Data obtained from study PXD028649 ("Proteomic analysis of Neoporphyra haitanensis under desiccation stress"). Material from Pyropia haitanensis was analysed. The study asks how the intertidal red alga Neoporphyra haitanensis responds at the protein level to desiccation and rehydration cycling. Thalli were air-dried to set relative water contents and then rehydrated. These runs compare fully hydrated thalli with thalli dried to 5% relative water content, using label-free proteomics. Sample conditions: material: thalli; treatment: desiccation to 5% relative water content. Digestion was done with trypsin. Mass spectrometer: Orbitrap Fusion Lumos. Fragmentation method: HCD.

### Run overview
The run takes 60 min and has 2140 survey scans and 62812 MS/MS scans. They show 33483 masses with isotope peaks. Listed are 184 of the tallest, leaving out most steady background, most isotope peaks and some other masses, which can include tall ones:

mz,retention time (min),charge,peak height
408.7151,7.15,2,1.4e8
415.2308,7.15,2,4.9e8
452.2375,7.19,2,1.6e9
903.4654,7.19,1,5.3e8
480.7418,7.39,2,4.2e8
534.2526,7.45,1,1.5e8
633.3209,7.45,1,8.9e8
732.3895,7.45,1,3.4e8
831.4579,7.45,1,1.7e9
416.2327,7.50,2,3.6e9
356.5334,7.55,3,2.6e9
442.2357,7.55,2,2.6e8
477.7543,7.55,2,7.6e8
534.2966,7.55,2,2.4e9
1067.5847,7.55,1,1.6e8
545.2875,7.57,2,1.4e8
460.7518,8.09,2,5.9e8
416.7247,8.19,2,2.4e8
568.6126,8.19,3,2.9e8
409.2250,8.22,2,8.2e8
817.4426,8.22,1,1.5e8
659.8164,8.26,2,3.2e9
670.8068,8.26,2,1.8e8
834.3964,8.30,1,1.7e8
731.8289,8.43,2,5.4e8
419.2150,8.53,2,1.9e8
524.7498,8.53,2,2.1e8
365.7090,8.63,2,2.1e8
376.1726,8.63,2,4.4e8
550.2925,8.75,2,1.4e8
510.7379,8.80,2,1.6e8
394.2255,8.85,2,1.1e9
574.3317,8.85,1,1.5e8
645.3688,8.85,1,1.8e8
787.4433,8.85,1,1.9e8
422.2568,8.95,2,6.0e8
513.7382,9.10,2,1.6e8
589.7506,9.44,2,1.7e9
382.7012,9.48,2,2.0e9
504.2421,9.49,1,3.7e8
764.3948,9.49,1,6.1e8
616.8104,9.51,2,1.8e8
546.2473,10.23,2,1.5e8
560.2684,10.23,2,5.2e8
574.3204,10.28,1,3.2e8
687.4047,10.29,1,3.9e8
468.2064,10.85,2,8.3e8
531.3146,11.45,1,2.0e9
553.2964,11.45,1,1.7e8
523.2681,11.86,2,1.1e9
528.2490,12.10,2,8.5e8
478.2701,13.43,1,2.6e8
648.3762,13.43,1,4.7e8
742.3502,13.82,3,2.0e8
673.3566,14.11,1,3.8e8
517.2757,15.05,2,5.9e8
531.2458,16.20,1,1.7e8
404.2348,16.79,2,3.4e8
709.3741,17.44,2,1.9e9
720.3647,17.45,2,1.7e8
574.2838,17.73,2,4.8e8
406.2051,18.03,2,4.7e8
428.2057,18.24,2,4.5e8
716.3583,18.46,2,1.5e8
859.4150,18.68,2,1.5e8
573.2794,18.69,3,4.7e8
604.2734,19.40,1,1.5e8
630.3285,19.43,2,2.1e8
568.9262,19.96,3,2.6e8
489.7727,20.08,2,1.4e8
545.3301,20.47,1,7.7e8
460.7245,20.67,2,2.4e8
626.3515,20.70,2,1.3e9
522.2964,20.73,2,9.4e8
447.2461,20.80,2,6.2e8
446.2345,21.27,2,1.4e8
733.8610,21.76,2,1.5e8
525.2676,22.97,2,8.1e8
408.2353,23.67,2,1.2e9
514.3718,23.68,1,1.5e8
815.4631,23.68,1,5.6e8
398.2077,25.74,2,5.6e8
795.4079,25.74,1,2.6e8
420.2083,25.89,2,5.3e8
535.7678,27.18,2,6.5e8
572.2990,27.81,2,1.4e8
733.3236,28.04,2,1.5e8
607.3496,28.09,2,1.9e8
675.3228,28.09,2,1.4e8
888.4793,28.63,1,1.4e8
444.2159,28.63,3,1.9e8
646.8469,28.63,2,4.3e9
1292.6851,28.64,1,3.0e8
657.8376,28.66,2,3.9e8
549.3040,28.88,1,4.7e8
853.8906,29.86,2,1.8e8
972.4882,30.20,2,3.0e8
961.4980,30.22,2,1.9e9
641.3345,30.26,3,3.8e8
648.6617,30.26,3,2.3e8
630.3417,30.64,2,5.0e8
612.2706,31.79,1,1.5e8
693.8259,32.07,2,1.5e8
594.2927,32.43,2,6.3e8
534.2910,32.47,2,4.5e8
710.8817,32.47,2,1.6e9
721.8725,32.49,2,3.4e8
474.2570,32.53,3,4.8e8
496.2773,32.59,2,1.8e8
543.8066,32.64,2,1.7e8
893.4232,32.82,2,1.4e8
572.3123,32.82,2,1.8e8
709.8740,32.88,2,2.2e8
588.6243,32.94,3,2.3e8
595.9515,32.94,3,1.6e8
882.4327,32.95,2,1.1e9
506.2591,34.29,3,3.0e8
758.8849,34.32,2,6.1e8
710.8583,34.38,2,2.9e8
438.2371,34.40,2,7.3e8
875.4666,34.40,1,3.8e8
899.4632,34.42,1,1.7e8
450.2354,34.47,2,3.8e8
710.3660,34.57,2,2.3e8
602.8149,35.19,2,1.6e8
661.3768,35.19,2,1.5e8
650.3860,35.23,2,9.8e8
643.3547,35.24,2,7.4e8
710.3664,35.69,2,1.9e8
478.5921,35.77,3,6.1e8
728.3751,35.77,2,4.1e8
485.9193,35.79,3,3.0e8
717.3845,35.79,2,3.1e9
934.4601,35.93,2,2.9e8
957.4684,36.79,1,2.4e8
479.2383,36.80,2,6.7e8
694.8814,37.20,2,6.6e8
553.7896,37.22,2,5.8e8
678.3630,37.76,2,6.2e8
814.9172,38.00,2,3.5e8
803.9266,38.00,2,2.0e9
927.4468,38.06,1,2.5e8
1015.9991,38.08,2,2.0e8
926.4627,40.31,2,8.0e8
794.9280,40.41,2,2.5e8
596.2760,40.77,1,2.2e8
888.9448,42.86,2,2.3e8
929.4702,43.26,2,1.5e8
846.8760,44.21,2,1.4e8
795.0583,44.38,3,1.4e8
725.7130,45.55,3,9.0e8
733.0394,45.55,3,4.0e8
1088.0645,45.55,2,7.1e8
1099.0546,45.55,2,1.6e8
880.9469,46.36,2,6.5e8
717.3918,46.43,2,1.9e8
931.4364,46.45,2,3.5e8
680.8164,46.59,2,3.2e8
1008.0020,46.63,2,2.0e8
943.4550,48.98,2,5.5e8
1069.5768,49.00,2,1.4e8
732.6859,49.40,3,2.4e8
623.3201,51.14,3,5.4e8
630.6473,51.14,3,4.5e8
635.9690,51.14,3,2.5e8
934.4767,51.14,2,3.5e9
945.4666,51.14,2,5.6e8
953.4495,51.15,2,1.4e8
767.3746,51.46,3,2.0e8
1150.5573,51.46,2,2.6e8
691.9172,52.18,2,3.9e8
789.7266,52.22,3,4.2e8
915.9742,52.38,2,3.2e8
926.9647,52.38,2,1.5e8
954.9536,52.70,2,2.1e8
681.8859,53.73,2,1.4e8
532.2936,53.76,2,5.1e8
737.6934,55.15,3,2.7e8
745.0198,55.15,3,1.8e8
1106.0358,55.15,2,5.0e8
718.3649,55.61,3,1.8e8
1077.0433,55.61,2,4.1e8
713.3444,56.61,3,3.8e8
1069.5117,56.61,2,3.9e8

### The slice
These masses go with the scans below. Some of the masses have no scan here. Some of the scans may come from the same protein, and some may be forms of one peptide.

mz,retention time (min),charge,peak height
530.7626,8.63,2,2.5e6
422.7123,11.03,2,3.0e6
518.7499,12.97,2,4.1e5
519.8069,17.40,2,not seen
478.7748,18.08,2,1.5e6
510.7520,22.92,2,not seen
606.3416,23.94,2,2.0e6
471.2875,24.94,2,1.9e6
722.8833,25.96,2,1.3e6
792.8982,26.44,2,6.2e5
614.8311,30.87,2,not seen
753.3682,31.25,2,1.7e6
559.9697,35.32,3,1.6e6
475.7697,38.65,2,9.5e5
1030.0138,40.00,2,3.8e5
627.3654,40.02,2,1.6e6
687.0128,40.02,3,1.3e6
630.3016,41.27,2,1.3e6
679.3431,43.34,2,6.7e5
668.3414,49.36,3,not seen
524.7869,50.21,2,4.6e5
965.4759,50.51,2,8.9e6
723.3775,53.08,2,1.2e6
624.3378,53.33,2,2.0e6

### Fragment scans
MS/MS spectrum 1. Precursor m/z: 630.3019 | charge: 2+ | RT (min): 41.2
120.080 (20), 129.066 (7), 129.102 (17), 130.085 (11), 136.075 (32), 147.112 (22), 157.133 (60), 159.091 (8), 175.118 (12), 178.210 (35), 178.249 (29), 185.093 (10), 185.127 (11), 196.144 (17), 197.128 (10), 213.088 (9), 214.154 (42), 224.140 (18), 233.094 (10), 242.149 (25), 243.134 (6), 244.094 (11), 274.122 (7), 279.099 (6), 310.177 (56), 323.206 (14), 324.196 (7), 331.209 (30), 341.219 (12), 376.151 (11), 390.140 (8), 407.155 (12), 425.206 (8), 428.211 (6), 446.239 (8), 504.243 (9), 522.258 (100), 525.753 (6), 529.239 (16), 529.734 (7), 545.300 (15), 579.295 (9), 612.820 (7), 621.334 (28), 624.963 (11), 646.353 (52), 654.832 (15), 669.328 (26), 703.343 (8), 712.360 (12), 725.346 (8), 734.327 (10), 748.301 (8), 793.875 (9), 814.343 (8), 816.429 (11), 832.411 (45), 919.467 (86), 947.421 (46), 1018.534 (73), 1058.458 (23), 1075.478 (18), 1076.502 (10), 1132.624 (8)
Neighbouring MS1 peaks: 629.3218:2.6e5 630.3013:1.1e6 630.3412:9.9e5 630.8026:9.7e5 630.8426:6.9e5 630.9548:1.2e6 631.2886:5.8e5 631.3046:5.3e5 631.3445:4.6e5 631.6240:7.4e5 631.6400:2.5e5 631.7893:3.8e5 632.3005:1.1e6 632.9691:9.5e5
Fragment assignments: imm. F = 120.080, y1-18 = 129.102, y1-17 = 130.085, imm. Y = 136.075, y1 = 147.112, a2 = 157.133, b2 = 185.127, y2 = 310.177, internal PDY = 376.151, internal QDY = 407.155, y3 = 425.206, b4 = 428.211, y4-18 = 504.243, y4 = 522.258, y8-18^2 = 529.239, y8-17^2 = 529.734, y5 = 669.328, y7 = 947.421, y8-17 = 1058.458, y8 = 1075.478
Best candidate: ALQDYFPDYK
Reliability: 99%
Source protein: Uncharacterized protein (I4F81_009660, A0ACC3CA78, Pyropia yezoensis)

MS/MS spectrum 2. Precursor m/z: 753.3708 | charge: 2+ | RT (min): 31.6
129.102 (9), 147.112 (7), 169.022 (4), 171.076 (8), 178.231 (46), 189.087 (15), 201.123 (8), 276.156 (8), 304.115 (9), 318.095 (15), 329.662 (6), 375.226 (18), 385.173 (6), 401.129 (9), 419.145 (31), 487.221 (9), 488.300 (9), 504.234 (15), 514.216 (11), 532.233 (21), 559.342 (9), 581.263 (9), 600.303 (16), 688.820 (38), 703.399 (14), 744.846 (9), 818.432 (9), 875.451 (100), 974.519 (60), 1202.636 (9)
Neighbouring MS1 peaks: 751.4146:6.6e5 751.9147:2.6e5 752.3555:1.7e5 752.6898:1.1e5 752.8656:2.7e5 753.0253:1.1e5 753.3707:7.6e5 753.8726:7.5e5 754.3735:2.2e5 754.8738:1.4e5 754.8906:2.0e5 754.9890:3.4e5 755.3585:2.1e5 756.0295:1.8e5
Fragment assignments: y1-18 = 129.102, y1 = 147.112, b2-18 = 171.076, b2 = 189.087, y2 = 276.156, b3 = 304.115, internal SDD = 318.095, y3 = 375.226, b4-18 = 401.129, b4 = 419.145, y4 = 488.300, a5 = 504.234, b5-18 = 514.216, b5 = 532.233, y5 = 559.342, y7 = 703.399, p-17^2 = 744.846, y8 = 818.432, y9 = 875.451, y10 = 974.519, y12 = 1202.636
Best candidate: TSDDLVGDGSALVEK
Reliability: 99%
Source protein: Uncharacterized protein (I4F81_004438, A0ACC3BUZ3, Pyropia yezoensis)

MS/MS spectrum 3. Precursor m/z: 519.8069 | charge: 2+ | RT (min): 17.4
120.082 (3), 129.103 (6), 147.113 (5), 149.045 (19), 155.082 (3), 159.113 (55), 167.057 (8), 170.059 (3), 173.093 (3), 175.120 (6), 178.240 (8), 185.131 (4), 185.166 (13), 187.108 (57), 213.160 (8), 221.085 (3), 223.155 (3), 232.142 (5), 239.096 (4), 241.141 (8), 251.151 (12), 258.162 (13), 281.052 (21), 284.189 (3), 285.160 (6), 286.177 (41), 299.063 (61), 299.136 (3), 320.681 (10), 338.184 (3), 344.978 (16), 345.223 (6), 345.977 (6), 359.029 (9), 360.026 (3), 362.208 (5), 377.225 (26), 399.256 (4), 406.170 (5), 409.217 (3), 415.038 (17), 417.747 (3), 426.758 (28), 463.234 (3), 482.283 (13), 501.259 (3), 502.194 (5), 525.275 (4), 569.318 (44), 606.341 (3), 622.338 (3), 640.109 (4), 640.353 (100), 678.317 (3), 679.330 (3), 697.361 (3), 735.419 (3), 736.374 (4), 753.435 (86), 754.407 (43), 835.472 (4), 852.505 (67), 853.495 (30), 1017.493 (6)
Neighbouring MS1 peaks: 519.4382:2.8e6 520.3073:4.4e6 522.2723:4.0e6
Fragment assignments: a2 = 159.113, y1 = 175.120, internal LA = 185.131, internal VL-28 = 185.166, b2 = 187.108, internal VL = 213.160, internal HL-28 = 223.155, y2 = 232.142, internal HL = 251.151, y5^2 = 285.160, b3 = 286.177, y6^2 = 320.681, internal SHL = 338.184, y3 = 345.223, y7^2 = 377.225, b4 = 399.256, y8-18^2 = 417.747, y8^2 = 426.758, y4 = 482.283, y5 = 569.318, y6-18 = 622.338, y6 = 640.353, y7-18 = 735.419, y7 = 753.435, y8-17 = 835.472, y8 = 852.505
Best candidate: SVVLASHLGR
Reliability: 99%
Source protein: Uncharacterized protein (I4F81_005935, A0ACC3C0A8, Pyropia yezoensis)

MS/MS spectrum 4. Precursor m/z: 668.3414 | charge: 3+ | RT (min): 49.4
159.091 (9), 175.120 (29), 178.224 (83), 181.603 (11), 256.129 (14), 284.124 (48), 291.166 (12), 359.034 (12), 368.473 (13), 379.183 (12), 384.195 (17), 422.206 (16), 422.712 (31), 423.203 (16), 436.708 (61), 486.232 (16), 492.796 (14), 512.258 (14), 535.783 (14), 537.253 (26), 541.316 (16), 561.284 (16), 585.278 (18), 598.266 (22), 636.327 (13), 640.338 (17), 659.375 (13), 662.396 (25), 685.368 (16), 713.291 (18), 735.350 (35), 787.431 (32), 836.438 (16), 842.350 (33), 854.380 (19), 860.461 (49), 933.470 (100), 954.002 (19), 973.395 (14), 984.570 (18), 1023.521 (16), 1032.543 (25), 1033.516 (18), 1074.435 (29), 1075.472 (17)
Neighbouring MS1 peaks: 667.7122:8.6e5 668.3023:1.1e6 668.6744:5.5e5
Fragment assignments: imm. W = 159.091, a3 = 256.129, b3 = 284.124, y3 = 291.166, y4 = 422.206, b8^2 = 436.708, b9^2 = 486.232, b10^2 = 535.783, b7 = 735.350, b8-18 = 854.380, y16^2 = 860.461, y9 = 933.470, y10 = 1032.543
Best candidate: PGEPPAWHVVPSLVDMSGK
Reliability: 90%
Source protein: Uncharacterized protein (I4F81_011146, A0ACC3CFX0, Pyropia yezoensis)

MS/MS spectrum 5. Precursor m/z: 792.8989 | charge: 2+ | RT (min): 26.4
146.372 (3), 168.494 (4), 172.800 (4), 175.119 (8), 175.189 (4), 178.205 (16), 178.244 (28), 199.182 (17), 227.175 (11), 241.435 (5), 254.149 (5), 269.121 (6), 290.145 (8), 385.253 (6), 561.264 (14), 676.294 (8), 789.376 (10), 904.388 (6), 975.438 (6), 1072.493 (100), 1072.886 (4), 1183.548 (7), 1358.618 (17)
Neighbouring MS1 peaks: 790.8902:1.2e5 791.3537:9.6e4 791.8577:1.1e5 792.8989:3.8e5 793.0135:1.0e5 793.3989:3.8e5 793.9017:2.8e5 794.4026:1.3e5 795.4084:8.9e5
Fragment assignments: y1 = 175.119, a2 = 199.182, b2 = 227.175, y2 = 290.145, y5 = 561.264, y6 = 676.294, y7 = 789.376, y9 = 975.438, y10 = 1072.493, y13 = 1358.618
Best candidate: ILGTQPADIDAAEDR
Reliability: 99%
Source protein: Uncharacterized protein (I4F81_009660, A0ACC3CA78, Pyropia yezoensis)

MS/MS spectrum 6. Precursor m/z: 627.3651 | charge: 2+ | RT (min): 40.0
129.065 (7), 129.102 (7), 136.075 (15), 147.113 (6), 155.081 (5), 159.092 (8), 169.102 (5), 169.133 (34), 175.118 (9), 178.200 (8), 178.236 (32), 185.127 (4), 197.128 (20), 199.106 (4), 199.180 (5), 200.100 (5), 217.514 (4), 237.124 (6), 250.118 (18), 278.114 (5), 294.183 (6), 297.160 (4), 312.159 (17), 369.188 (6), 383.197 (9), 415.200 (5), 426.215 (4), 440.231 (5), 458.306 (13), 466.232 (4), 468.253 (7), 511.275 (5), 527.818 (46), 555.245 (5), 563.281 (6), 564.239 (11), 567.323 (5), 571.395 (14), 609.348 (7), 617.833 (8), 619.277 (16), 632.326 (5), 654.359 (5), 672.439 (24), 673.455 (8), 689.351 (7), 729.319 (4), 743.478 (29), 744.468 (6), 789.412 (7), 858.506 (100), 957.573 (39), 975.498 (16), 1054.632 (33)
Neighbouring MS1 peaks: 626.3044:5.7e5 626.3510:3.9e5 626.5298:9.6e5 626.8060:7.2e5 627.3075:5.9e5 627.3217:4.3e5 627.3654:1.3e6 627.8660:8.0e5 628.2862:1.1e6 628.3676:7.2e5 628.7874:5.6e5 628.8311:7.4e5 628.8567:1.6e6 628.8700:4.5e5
Fragment assignments: b2 = 129.065, internal PV-28 = 169.133, y1 = 175.118, internal IA = 185.127, internal PV = 197.128, b3 = 200.100, b4 = 297.160, y4 = 458.306, y10^2 = 527.818, y5 = 571.395, y6 = 672.439, y7 = 743.478, y8 = 858.506, y9 = 957.573, y10 = 1054.632
Best candidate: AGAPVDATIAVLR
Reliability: 99%
Source protein: Uncharacterized protein (I4F81_004438, A0ACC3BUZ3, Pyropia yezoensis)

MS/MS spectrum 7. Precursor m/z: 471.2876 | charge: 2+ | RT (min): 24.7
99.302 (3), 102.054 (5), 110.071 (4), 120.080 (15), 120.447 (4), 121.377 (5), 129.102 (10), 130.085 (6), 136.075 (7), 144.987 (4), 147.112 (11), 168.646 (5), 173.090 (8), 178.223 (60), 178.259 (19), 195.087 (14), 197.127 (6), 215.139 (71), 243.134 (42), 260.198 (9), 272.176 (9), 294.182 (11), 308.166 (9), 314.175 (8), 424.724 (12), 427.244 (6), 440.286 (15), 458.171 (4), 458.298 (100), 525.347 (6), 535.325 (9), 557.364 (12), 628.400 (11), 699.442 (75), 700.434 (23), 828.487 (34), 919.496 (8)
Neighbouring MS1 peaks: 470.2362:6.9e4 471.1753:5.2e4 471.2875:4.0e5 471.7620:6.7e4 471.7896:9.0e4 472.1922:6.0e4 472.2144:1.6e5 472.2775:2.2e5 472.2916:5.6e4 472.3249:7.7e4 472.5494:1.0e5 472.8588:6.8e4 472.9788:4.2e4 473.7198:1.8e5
Fragment assignments: imm. E = 102.054, y1-18 = 129.102, y1-17 = 130.085, y1 = 147.112, internal VP = 197.127, a2 = 215.139, b2 = 243.134, y2 = 260.198, b3 = 314.175, y4-18 = 440.286, y4 = 458.298, y5 = 557.364, y6 = 628.400, y7 = 699.442, y8 = 828.487
Best candidate: IEAAVPTIK
Reliability: 99%
Source protein: Uncharacterized protein (I4F81_005935, A0ACC3C0A8, Pyropia yezoensis)

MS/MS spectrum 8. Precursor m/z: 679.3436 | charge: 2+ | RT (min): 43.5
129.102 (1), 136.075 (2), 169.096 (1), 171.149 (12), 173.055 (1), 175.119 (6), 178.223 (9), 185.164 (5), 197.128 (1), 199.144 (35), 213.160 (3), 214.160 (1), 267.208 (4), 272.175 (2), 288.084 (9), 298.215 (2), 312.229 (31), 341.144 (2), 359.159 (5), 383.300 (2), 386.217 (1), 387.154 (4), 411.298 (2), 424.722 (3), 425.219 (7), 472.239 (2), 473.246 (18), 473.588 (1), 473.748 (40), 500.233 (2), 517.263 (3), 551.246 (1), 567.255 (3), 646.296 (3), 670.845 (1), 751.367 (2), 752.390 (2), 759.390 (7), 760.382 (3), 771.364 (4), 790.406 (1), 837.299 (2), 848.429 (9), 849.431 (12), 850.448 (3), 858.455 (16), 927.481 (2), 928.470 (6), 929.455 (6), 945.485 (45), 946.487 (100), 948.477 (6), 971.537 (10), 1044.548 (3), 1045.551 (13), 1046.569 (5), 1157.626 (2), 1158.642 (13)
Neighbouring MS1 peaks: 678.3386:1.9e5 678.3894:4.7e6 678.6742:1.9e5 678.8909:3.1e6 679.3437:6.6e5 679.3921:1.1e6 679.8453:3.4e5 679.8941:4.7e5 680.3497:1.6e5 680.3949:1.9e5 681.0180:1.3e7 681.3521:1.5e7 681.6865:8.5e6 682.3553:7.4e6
Fragment assignments: b2 = 173.055, y1 = 175.119, y2 = 272.175, b3 = 288.084, a4 = 359.159, y3 = 386.217, b4 = 387.154, a5 = 472.239, b5 = 500.233, y4 = 517.263, y5 = 646.296, y6 = 759.390, y7 = 858.455, y8 = 971.537
Best candidate: N[Deamidated]GDVIVIEMNPR
Reliability: 90%
Source protein: Uncharacterized protein (I4F81_009660, A0ACC3CA78, Pyropia yezoensis)

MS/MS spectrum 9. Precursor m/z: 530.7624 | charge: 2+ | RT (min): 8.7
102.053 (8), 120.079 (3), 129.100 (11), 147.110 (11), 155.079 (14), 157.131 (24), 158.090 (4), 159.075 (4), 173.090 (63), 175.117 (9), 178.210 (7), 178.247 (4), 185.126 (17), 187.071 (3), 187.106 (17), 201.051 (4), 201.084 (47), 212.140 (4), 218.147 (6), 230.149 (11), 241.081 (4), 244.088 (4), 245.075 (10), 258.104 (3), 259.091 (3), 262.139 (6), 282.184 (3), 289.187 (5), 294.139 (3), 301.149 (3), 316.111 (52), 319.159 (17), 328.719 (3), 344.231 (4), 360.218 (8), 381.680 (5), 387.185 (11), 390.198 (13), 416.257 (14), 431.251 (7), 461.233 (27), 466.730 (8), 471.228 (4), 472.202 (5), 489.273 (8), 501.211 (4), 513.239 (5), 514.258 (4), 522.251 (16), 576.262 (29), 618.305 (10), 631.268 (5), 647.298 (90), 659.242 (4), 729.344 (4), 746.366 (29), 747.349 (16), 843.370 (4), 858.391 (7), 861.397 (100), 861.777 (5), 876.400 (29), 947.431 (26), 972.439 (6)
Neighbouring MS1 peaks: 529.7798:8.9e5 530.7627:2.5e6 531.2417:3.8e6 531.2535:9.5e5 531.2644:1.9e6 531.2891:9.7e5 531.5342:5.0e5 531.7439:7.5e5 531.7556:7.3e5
Fragment assignments: y1 = 147.110, a2 = 157.131, b2 = 185.126, y2 = 218.147, y3 = 289.187, y6-17^2 = 301.149, y4 = 360.218, y5 = 489.273, p-17^2 = 522.251, y6 = 618.305, y7-18 = 729.344, y7 = 747.349, b8 = 843.370, y8-18 = 858.391, y8 = 876.400, y9 = 947.431
Best candidate: LAEEEEAAAK
Reliability: 99%
Source protein: Uncharacterized protein (I4F81_010720, A0ACC3CDR9, Pyropia yezoensis)

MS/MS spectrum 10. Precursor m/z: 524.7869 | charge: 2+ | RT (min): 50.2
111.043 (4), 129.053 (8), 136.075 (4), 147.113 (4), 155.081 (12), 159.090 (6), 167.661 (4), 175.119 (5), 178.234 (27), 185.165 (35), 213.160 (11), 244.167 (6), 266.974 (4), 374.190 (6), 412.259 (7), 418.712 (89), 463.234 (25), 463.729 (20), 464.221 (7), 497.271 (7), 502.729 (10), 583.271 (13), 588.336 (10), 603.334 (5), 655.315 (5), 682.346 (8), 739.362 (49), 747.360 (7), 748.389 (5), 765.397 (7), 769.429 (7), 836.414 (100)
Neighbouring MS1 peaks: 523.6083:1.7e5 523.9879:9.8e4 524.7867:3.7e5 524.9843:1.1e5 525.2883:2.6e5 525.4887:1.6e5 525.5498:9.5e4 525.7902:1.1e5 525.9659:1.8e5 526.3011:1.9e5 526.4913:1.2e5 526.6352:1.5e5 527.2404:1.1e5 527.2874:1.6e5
Fragment assignments: internal PG = 155.081, a2 = 185.165, b2 = 213.160, y6 = 583.271, y7 = 682.346, y8 = 739.362, y9 = 836.414
Best candidate: VLPGVAALTDA and a sodium ion in place of a proton (+21.982 Da), position not fixed by the fragments
Reliability: 40%
Source protein: Uncharacterized protein (I4F81_005935, A0ACC3C0A8, Pyropia yezoensis), if the peptide is right

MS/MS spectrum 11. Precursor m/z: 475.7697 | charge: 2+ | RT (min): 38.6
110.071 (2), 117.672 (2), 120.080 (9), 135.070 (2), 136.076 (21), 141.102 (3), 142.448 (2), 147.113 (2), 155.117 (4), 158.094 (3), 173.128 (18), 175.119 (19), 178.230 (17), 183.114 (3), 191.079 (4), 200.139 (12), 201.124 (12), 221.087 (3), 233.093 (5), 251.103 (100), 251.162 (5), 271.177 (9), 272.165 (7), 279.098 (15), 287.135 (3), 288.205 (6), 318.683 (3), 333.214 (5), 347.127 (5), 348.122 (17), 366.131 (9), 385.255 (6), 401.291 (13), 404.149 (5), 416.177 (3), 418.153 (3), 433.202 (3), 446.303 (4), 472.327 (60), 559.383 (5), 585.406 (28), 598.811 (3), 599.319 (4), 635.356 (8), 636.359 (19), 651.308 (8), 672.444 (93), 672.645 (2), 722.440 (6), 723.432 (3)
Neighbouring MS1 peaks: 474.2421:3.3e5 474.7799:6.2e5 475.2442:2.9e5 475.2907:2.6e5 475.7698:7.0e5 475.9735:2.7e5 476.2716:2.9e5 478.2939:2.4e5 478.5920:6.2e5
Fragment assignments: imm. Y = 136.076, y1-17 = 158.094, internal SI-28 = 173.128, y1 = 175.119, internal SI-18 = 183.114, internal SI = 201.124, a2 = 251.103, y2-17 = 271.177, b2 = 279.098, y2 = 288.205, b3-18 = 348.122, b3 = 366.131, y3 = 401.291, y4 = 472.327, y5 = 585.406, y6 = 672.444
Best candidate: DYSIAIIR
Reliability: 99%
Source protein: Uncharacterized protein (I4F81_009660, A0ACC3CA78, Pyropia yezoensis)

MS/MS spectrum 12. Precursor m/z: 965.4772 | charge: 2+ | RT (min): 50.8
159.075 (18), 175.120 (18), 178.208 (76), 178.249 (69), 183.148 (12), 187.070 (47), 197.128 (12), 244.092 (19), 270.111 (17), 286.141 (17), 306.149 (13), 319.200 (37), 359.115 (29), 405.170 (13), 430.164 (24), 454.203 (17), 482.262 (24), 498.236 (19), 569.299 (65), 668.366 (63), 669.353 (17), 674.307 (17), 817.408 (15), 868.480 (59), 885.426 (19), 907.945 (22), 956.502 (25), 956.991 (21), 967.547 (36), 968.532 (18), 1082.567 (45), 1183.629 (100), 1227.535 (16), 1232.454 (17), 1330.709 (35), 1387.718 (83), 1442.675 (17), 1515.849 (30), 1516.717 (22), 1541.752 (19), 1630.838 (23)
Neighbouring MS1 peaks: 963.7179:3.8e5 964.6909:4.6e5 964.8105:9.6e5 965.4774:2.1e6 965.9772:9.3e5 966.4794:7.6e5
Fragment assignments: a2 = 159.075, b2 = 187.070, internal DGA = 244.092, internal LDG = 286.141, y3 = 319.200, y4 = 482.262, y5 = 569.299, y6 = 668.366, y8 = 868.480, y9 = 967.547, y10 = 1082.567, y11 = 1183.629, y12 = 1330.709, y13 = 1387.718
Best candidate: DALDGAGFTDVSIVSYTAK
Reliability: 99%
Source protein: Uncharacterized protein (I4F81_000068, A0ACC3BIW6, Pyropia yezoensis)

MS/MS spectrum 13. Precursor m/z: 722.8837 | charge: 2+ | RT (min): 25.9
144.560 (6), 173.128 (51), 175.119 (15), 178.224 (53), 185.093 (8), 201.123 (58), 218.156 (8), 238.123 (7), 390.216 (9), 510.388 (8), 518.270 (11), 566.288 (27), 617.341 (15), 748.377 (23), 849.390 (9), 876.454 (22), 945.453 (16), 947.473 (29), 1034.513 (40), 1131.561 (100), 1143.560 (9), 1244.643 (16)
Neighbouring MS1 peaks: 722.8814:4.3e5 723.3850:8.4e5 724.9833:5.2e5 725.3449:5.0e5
Fragment assignments: a2 = 173.128, y1 = 175.119, internal PS = 185.093, b2 = 201.123, y3 = 390.216, y4 = 518.270, y10^2 = 566.288, y5 = 617.341, y6 = 748.377, y8 = 947.473, y9 = 1034.513, y10 = 1131.561, y11 = 1244.643
Best candidate: TVLPSAQMVQSQR
Reliability: 99%
Source protein: Uncharacterized protein (I4F81_004438, A0ACC3BUZ3, Pyropia yezoensis)

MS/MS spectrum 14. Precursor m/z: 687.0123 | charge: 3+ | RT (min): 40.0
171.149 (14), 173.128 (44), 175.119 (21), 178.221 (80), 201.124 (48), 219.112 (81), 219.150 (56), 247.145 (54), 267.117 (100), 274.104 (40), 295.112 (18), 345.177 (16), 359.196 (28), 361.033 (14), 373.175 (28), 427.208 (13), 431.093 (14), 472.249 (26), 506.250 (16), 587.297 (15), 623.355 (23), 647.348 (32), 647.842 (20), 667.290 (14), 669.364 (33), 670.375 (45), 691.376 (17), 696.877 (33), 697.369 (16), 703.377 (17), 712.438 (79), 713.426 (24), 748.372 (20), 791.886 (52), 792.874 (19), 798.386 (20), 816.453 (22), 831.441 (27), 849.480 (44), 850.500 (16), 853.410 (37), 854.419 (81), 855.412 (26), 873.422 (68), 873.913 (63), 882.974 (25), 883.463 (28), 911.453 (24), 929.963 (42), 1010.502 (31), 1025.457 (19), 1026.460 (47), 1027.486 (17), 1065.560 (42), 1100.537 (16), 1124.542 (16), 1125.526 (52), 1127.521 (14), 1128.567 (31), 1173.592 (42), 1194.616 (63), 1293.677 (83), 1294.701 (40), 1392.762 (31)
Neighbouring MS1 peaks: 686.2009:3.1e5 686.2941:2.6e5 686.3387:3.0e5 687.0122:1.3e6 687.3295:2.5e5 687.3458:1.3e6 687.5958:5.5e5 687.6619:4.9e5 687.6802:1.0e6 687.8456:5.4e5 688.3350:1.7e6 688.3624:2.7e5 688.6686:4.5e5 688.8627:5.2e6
Fragment assignments: y1 = 175.119, a2 = 267.117, internal SAD = 274.104, b2 = 295.112, internal SADV = 373.175, y11^2 = 647.348, y12^2 = 696.877, y6 = 712.438, y7 = 849.480, y16^2 = 882.974, y9 = 1065.560, y10 = 1194.616, y11 = 1293.677, y12 = 1392.762
Best candidate: YMSADVVVESEHPVLIDR
Reliability: 90%
Source protein: Uncharacterized protein (I4F81_009660, A0ACC3CA78, Pyropia yezoensis)

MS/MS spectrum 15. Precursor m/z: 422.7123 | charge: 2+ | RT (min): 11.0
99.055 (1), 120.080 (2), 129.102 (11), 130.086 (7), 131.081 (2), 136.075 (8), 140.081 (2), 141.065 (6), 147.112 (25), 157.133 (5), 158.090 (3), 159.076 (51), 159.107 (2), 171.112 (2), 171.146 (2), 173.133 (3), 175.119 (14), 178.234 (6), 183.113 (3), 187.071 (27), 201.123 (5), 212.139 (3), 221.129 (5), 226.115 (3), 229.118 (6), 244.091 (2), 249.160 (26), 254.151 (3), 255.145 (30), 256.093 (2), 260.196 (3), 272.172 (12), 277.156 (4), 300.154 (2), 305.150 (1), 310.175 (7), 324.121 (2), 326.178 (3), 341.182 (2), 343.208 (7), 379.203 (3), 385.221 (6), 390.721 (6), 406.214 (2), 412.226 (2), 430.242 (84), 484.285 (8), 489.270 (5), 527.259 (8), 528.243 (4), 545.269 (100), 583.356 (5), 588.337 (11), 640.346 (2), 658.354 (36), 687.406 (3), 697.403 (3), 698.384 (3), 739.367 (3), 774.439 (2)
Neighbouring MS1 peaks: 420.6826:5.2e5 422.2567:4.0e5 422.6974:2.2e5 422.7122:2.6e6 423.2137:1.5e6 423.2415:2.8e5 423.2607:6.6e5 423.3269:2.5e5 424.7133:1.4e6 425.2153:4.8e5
Fragment assignments: y1-17 = 158.090, a2 = 159.076, y1 = 175.119, b2 = 187.071, internal LD-28 = 201.123, internal LD = 229.118, y2-17 = 255.145, y2 = 272.172, b3 = 300.154, y3-17 = 326.178, y3 = 343.208, y4-18 = 412.226, y4 = 430.242, y5-18 = 527.259, y5-17 = 528.243, y5 = 545.269, y6-18 = 640.346, y6 = 658.354
Best candidate: DALDSAPR
Reliability: 99%
Source protein: Uncharacterized protein (I4F81_000068, A0ACC3BIW6, Pyropia yezoensis)
Likely also present: ASVVDQVK (2+, m/z 423.24): y1 = 147.112, y4 = 489.270, y5 = 588.337, y6 = 687.406, y7 = 774.439

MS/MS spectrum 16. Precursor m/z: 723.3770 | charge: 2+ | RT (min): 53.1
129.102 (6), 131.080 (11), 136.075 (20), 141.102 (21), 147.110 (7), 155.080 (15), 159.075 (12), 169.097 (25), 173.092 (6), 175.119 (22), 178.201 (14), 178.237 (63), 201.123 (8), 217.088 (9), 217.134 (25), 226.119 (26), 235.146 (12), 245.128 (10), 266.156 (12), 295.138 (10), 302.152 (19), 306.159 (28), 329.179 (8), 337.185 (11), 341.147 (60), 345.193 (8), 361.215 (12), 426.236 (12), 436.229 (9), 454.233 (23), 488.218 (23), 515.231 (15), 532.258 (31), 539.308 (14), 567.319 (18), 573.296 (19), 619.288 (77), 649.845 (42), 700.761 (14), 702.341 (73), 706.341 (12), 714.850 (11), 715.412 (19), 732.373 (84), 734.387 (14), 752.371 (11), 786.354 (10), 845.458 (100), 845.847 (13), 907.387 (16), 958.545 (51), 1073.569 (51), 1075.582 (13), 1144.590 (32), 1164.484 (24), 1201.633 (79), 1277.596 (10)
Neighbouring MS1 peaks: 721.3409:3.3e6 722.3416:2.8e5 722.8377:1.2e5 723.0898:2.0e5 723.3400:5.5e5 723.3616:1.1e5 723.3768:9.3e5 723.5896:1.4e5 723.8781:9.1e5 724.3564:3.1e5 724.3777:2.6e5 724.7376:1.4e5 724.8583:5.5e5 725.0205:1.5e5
Fragment assignments: internal PG = 155.080, y1 = 175.119, internal LS = 201.123, a2 = 217.134, internal PGA = 226.119, b2 = 245.128, b3 = 302.152, y2 = 306.159, internal PGAD = 341.147, internal PGADI = 454.233, b5 = 488.218, y4-17 = 515.231, y4 = 532.258, internal PGADIL = 567.319, y5 = 619.288, y12^2 = 649.845, p-17^2 = 714.850, y6 = 732.373, y7 = 845.458, y8 = 958.545, y9 = 1073.569, y10 = 1144.590, y11 = 1201.633
Best candidate: FPGADILLSPEMR
Reliability: 99%
Source protein: Uncharacterized protein (I4F81_009660, A0ACC3CA78, Pyropia yezoensis)

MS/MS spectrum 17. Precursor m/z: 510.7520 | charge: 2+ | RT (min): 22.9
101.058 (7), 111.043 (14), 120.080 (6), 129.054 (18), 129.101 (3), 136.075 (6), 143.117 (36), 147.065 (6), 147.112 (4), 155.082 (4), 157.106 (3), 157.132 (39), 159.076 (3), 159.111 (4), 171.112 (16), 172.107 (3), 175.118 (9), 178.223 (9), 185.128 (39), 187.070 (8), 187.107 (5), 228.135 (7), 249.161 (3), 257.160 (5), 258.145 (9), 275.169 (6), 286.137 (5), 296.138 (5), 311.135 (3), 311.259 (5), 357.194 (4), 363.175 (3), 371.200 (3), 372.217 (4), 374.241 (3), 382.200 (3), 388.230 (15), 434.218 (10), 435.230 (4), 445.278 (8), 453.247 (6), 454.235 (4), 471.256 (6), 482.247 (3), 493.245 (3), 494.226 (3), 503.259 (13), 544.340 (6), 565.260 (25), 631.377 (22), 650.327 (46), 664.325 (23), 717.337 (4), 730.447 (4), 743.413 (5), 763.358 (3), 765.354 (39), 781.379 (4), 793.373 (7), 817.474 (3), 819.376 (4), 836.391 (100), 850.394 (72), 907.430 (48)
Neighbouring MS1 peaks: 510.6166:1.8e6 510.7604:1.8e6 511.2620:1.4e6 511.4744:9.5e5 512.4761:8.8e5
Fragment assignments: a2 = 143.117, b2 = 171.112, y1 = 175.118, b3 = 228.135, y3 = 363.175, y4 = 434.218, y5 = 565.260, y6 = 664.325, y7 = 793.373, y8 = 850.394
Best candidate: AVGEVMAMGR
Reliability: 99%
Source protein: Uncharacterized protein (I4F81_009660, A0ACC3CA78, Pyropia yezoensis)
Likely also present: LAADFDNVR (2+, m/z 510.76): b2 = 185.128, y3 = 388.230, y4 = 503.259, y5 = 650.327, y6 = 765.354, y7 = 836.391, y8 = 907.430

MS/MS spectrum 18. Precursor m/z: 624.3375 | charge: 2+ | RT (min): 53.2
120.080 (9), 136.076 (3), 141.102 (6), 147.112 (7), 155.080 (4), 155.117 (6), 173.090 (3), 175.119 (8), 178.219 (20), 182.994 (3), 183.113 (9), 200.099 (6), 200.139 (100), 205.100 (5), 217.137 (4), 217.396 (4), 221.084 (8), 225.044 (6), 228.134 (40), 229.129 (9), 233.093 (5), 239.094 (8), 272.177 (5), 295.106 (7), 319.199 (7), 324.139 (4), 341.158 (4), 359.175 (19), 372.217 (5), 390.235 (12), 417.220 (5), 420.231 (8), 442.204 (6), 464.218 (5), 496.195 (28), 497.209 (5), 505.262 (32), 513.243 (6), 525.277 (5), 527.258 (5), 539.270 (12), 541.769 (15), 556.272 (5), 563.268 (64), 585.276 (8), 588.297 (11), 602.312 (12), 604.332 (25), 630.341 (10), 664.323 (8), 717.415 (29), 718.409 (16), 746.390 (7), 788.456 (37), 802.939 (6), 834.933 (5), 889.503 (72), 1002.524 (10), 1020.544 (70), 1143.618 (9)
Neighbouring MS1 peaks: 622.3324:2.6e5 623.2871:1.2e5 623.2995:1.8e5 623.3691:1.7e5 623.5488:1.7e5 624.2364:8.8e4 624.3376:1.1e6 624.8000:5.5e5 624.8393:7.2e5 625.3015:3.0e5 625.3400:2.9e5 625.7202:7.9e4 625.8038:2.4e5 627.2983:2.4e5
Fragment assignments: y1 = 147.112, a2 = 200.139, b2 = 228.134, y3 = 319.199, b3 = 359.175, y4 = 390.235, internal LMTA = 417.220, y5 = 505.262, b5-18 = 513.243, y6 = 604.332, y7 = 717.415, y8 = 788.456, y9 = 889.503, y10-18 = 1002.524, y10 = 1020.544
Best candidate: NLMTALVDATAK
Reliability: 99%
Source protein: Uncharacterized protein (I4F81_005935, A0ACC3C0A8, Pyropia yezoensis)

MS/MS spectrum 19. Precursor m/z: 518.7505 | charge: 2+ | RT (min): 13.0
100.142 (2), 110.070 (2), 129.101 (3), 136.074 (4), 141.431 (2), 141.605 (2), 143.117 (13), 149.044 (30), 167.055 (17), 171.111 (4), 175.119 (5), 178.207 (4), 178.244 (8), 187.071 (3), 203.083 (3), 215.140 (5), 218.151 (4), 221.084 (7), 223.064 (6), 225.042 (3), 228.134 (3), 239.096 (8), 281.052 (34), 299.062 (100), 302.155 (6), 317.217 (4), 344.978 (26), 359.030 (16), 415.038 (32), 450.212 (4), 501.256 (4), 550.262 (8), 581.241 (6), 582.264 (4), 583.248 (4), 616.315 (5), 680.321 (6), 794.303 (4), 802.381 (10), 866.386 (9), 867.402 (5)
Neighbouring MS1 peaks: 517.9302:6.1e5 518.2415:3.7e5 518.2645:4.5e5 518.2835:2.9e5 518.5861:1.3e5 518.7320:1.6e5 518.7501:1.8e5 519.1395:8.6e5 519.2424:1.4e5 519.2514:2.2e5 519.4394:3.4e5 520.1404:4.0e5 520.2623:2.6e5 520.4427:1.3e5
Compared with scan 17, the neutral mass is about 16.00 Da heavier. Shared peaks include that scan's b2, b3 and y1. Shifted by that mass: that scan's y4 to 450.212, y6 to 680.321, y8 to 866.386.
Fragment assignments: a2 = 143.117, b2 = 171.111, y1 = 175.119, b3 = 228.134, y4 = 450.212, y6 = 680.321, y8-64 = 802.381, y8 = 866.386
Best candidate: AVGEVMAM[Oxidation]GR
Reliability: 80%
Lower-ranked matches: AVGEVM[Oxidation]AMGR [5%]
The site of the modification is ambiguous.
Source protein: Uncharacterized protein (I4F81_009660, A0ACC3CA78, Pyropia yezoensis)

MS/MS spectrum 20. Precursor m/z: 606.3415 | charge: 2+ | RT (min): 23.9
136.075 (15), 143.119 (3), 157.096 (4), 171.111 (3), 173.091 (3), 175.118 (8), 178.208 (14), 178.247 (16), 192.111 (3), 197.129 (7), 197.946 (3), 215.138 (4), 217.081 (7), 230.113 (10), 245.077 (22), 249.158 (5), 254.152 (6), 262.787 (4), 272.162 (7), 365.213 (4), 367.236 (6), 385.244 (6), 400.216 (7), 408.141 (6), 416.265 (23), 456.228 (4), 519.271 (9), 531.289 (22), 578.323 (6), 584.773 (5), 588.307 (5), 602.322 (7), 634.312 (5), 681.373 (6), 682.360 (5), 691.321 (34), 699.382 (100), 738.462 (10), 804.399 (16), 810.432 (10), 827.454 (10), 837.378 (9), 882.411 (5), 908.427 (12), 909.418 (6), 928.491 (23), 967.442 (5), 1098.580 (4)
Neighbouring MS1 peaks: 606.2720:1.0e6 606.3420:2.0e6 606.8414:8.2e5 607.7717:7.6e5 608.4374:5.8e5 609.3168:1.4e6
Fragment assignments: a2 = 143.119, b2 = 171.111, y1 = 175.118, internal IT-18 = 197.129, internal IT = 215.138, internal TQ = 230.113, internal GIT-18 = 254.152, internal GIT = 272.162, b4-18 = 367.236, b4 = 385.244, internal GITQ = 400.216, y4 = 416.265, y9-17^2 = 456.228, y5 = 531.289, y6 = 602.322, y7-17 = 682.360, y7 = 699.382, y9 = 928.491, y11 = 1098.580
Best candidate: LGITQPAN[Deamidated]GIAR
Reliability: 98%
Source protein: Uncharacterized protein (I4F81_009660, A0ACC3CA78, Pyropia yezoensis)

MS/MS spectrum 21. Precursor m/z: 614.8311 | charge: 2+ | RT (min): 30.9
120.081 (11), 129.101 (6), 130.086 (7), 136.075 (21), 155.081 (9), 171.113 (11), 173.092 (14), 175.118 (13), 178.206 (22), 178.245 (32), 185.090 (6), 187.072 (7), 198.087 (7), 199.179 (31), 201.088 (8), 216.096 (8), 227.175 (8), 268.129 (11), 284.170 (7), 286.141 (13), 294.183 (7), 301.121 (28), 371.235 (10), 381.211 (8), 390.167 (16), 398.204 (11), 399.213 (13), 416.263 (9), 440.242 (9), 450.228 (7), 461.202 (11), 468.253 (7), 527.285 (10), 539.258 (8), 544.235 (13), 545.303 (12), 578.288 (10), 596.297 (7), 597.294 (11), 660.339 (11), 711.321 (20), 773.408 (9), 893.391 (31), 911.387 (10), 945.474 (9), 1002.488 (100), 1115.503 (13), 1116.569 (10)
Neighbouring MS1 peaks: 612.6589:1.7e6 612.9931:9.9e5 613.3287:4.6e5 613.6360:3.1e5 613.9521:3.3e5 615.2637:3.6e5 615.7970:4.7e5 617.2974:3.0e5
Fragment assignments: y1 = 175.118, a2 = 199.179, b2 = 227.175, internal GDL = 286.141, y4 = 416.263, y5-18 = 527.285, y5 = 545.303, y6 = 660.339, y7 = 773.408, y9 = 945.474, y10 = 1002.488
Best candidate: ILGGDLDEAAVR
Reliability: 99%
Source protein: Uncharacterized protein (I4F81_009660, A0ACC3CA78, Pyropia yezoensis)

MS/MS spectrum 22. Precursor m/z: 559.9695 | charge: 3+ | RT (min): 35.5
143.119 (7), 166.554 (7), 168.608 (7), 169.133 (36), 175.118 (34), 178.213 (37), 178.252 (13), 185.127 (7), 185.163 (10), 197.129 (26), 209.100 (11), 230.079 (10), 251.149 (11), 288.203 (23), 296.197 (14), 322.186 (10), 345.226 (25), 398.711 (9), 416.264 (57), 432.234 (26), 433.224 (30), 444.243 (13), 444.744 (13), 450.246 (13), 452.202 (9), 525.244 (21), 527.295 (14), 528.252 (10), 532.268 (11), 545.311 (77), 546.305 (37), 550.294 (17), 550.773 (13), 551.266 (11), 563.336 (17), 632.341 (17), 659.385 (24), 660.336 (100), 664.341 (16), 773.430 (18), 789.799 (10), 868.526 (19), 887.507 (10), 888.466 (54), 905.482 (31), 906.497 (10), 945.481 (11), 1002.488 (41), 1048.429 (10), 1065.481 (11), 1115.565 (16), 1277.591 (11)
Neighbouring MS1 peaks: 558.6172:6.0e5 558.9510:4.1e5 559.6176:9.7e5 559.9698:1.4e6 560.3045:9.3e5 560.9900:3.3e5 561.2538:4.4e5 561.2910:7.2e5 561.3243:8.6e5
Relative to scan 21, the neutral mass is about 449.24 Da heavier. Shared peaks include scan 21's y1, y4, y5, y6, y9 and y10.
Fragment assignments: y1 = 175.118, internal IA = 185.127, internal GGD = 230.079, y3 = 345.226, y4 = 416.264, b4-18 = 432.234, b4-17 = 433.224, b9-18^2 = 444.243, b9-18^2 M+1 = 444.744, b4 = 450.246, y5-18 = 527.295, y5 = 545.311, b5-17 = 546.305, b5 = 563.336, b6-17 = 659.385, y6 = 660.336, y7 = 773.430, b9-17 = 888.466, b9 = 905.482, y9 = 945.481, y10 = 1002.488, y11 = 1115.565
Best candidate: QIAHILGGDLDEAAVR
Reliability: 99%
Source protein: Uncharacterized protein (I4F81_009660, A0ACC3CA78, Pyropia yezoensis)

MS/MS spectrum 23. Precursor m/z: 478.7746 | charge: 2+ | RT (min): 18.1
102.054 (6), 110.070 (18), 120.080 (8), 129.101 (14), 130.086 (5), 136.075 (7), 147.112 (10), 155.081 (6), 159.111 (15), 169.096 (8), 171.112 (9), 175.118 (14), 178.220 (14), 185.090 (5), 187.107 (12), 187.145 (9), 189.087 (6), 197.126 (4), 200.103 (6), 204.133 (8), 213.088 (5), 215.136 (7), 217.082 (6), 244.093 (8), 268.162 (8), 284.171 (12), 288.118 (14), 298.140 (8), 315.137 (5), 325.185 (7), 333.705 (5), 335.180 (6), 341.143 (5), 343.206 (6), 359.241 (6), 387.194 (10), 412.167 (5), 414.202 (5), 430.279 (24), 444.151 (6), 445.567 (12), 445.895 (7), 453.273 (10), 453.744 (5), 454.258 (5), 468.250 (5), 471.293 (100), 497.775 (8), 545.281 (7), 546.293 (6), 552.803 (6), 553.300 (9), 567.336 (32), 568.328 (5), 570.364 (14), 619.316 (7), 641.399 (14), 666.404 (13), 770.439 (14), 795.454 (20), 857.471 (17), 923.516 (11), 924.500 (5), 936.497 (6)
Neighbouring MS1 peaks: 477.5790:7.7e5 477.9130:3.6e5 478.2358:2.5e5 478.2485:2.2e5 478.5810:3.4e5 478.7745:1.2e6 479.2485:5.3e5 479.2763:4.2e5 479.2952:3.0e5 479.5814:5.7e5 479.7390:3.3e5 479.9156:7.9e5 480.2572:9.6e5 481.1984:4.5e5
Fragment assignments: imm. E = 102.054, y1-18 = 129.101, y1-17 = 130.086, y1 = 147.112, a2 = 159.111, b2-18 = 169.096, b2 = 187.107, y2 = 204.133, internal SEA = 288.118, b3-18 = 298.140, internal AVPG = 325.185, b4 = 387.194, y5-17 = 454.258, b5-18 = 468.250, y5 = 471.293, y6 = 570.364, y7 = 641.399, y8 = 770.439, y9 = 857.471
Best candidate: VSEAVPGIGK
Reliability: 99%
Source protein: Uncharacterized protein (I4F81_001679, A0ACC3BMA6, Pyropia yezoensis)

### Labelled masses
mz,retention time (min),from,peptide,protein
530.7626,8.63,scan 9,LAEEEEAAAK,Uncharacterized protein (A0ACC3CDR9)
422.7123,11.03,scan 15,DALDSAPR,Uncharacterized protein (A0ACC3BIW6)
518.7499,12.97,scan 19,AVGEVMAM[Oxidation]GR (site uncertain),Uncharacterized protein (A0ACC3CA78)
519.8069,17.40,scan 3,SVVLASHLGR,Uncharacterized protein (A0ACC3C0A8)
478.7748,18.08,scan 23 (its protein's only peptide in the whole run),VSEAVPGIGK,Uncharacterized protein (A0ACC3BMA6) (rests on one peptide)
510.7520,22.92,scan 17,AVGEVMAMGR,Uncharacterized protein (A0ACC3CA78)
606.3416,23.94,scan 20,LGITQPAN[Deamidated]GIAR,Uncharacterized protein (A0ACC3CA78)
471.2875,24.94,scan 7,IEAAVPTIK,Uncharacterized protein (A0ACC3C0A8)
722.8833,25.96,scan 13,TVLPSAQMVQSQR,Uncharacterized protein (A0ACC3BUZ3)
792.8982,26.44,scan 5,ILGTQPADIDAAEDR,Uncharacterized protein (A0ACC3CA78)
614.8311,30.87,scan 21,ILGGDLDEAAVR,Uncharacterized protein (A0ACC3CA78)
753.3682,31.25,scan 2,TSDDLVGDGSALVEK,Uncharacterized protein (A0ACC3BUZ3)
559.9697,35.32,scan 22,QIAHILGGDLDEAAVR,Uncharacterized protein (A0ACC3CA78)
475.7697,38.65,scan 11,DYSIAIIR,Uncharacterized protein (A0ACC3CA78)
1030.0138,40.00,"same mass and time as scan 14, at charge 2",YMSADVVVESEHPVLIDR,Uncharacterized protein (A0ACC3CA78)
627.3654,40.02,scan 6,AGAPVDATIAVLR,Uncharacterized protein (A0ACC3BUZ3)
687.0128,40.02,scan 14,YMSADVVVESEHPVLIDR,Uncharacterized protein (A0ACC3CA78)
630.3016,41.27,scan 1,ALQDYFPDYK,Uncharacterized protein (A0ACC3CA78)
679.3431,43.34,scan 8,N[Deamidated]GDVIVIEMNPR,Uncharacterized protein (A0ACC3CA78)
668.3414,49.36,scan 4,PGEPPAWHVVPSLVDMSGK,Uncharacterized protein (A0ACC3CFX0)
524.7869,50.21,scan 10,VLPGVAALTDA with a sodium ion in place of a proton (+21.982 Da); the site is not settled (only a guess),"Uncharacterized protein (A0ACC3C0A8), if the peptide is right"
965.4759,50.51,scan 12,DALDGAGFTDVSIVSYTAK,Uncharacterized protein (A0ACC3BIW6)
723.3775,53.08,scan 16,FPGADILLSPEMR,Uncharacterized protein (A0ACC3CA78)
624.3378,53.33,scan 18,NLMTALVDATAK,Uncharacterized protein (A0ACC3C0A8)

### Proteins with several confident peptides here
- Scans 1, 5, 8, 11, 14, 16, 17, 19, 20, 21 and 22: 10 peptides of Uncharacterized protein (I4F81_009660, A0ACC3CA78, Pyropia yezoensis). These scans cover residues 275-282, 301-312, 388-397, 514-529, 714-728, 738-749, 790-807, 954-966 and 1124-1133 of its 1343 residues.
- Scans 2, 6 and 13: 3 peptides of Uncharacterized protein (I4F81_004438, A0ACC3BUZ3, Pyropia yezoensis). These scans cover residues 145-157, 309-323 and 510-522 of its 552 residues.
- Scans 3, 7 and 18: 3 peptides of Uncharacterized protein (I4F81_005935, A0ACC3C0A8, Pyropia yezoensis). These scans cover residues 39-47, 56-65 and 326-337 of its 390 residues. Scan 10 may belong here too.
- Scans 12 and 15: 2 peptides of Uncharacterized protein (I4F81_000068, A0ACC3BIW6, Pyropia yezoensis). These scans cover residues 264-282 and 293-300 of its 416 residues.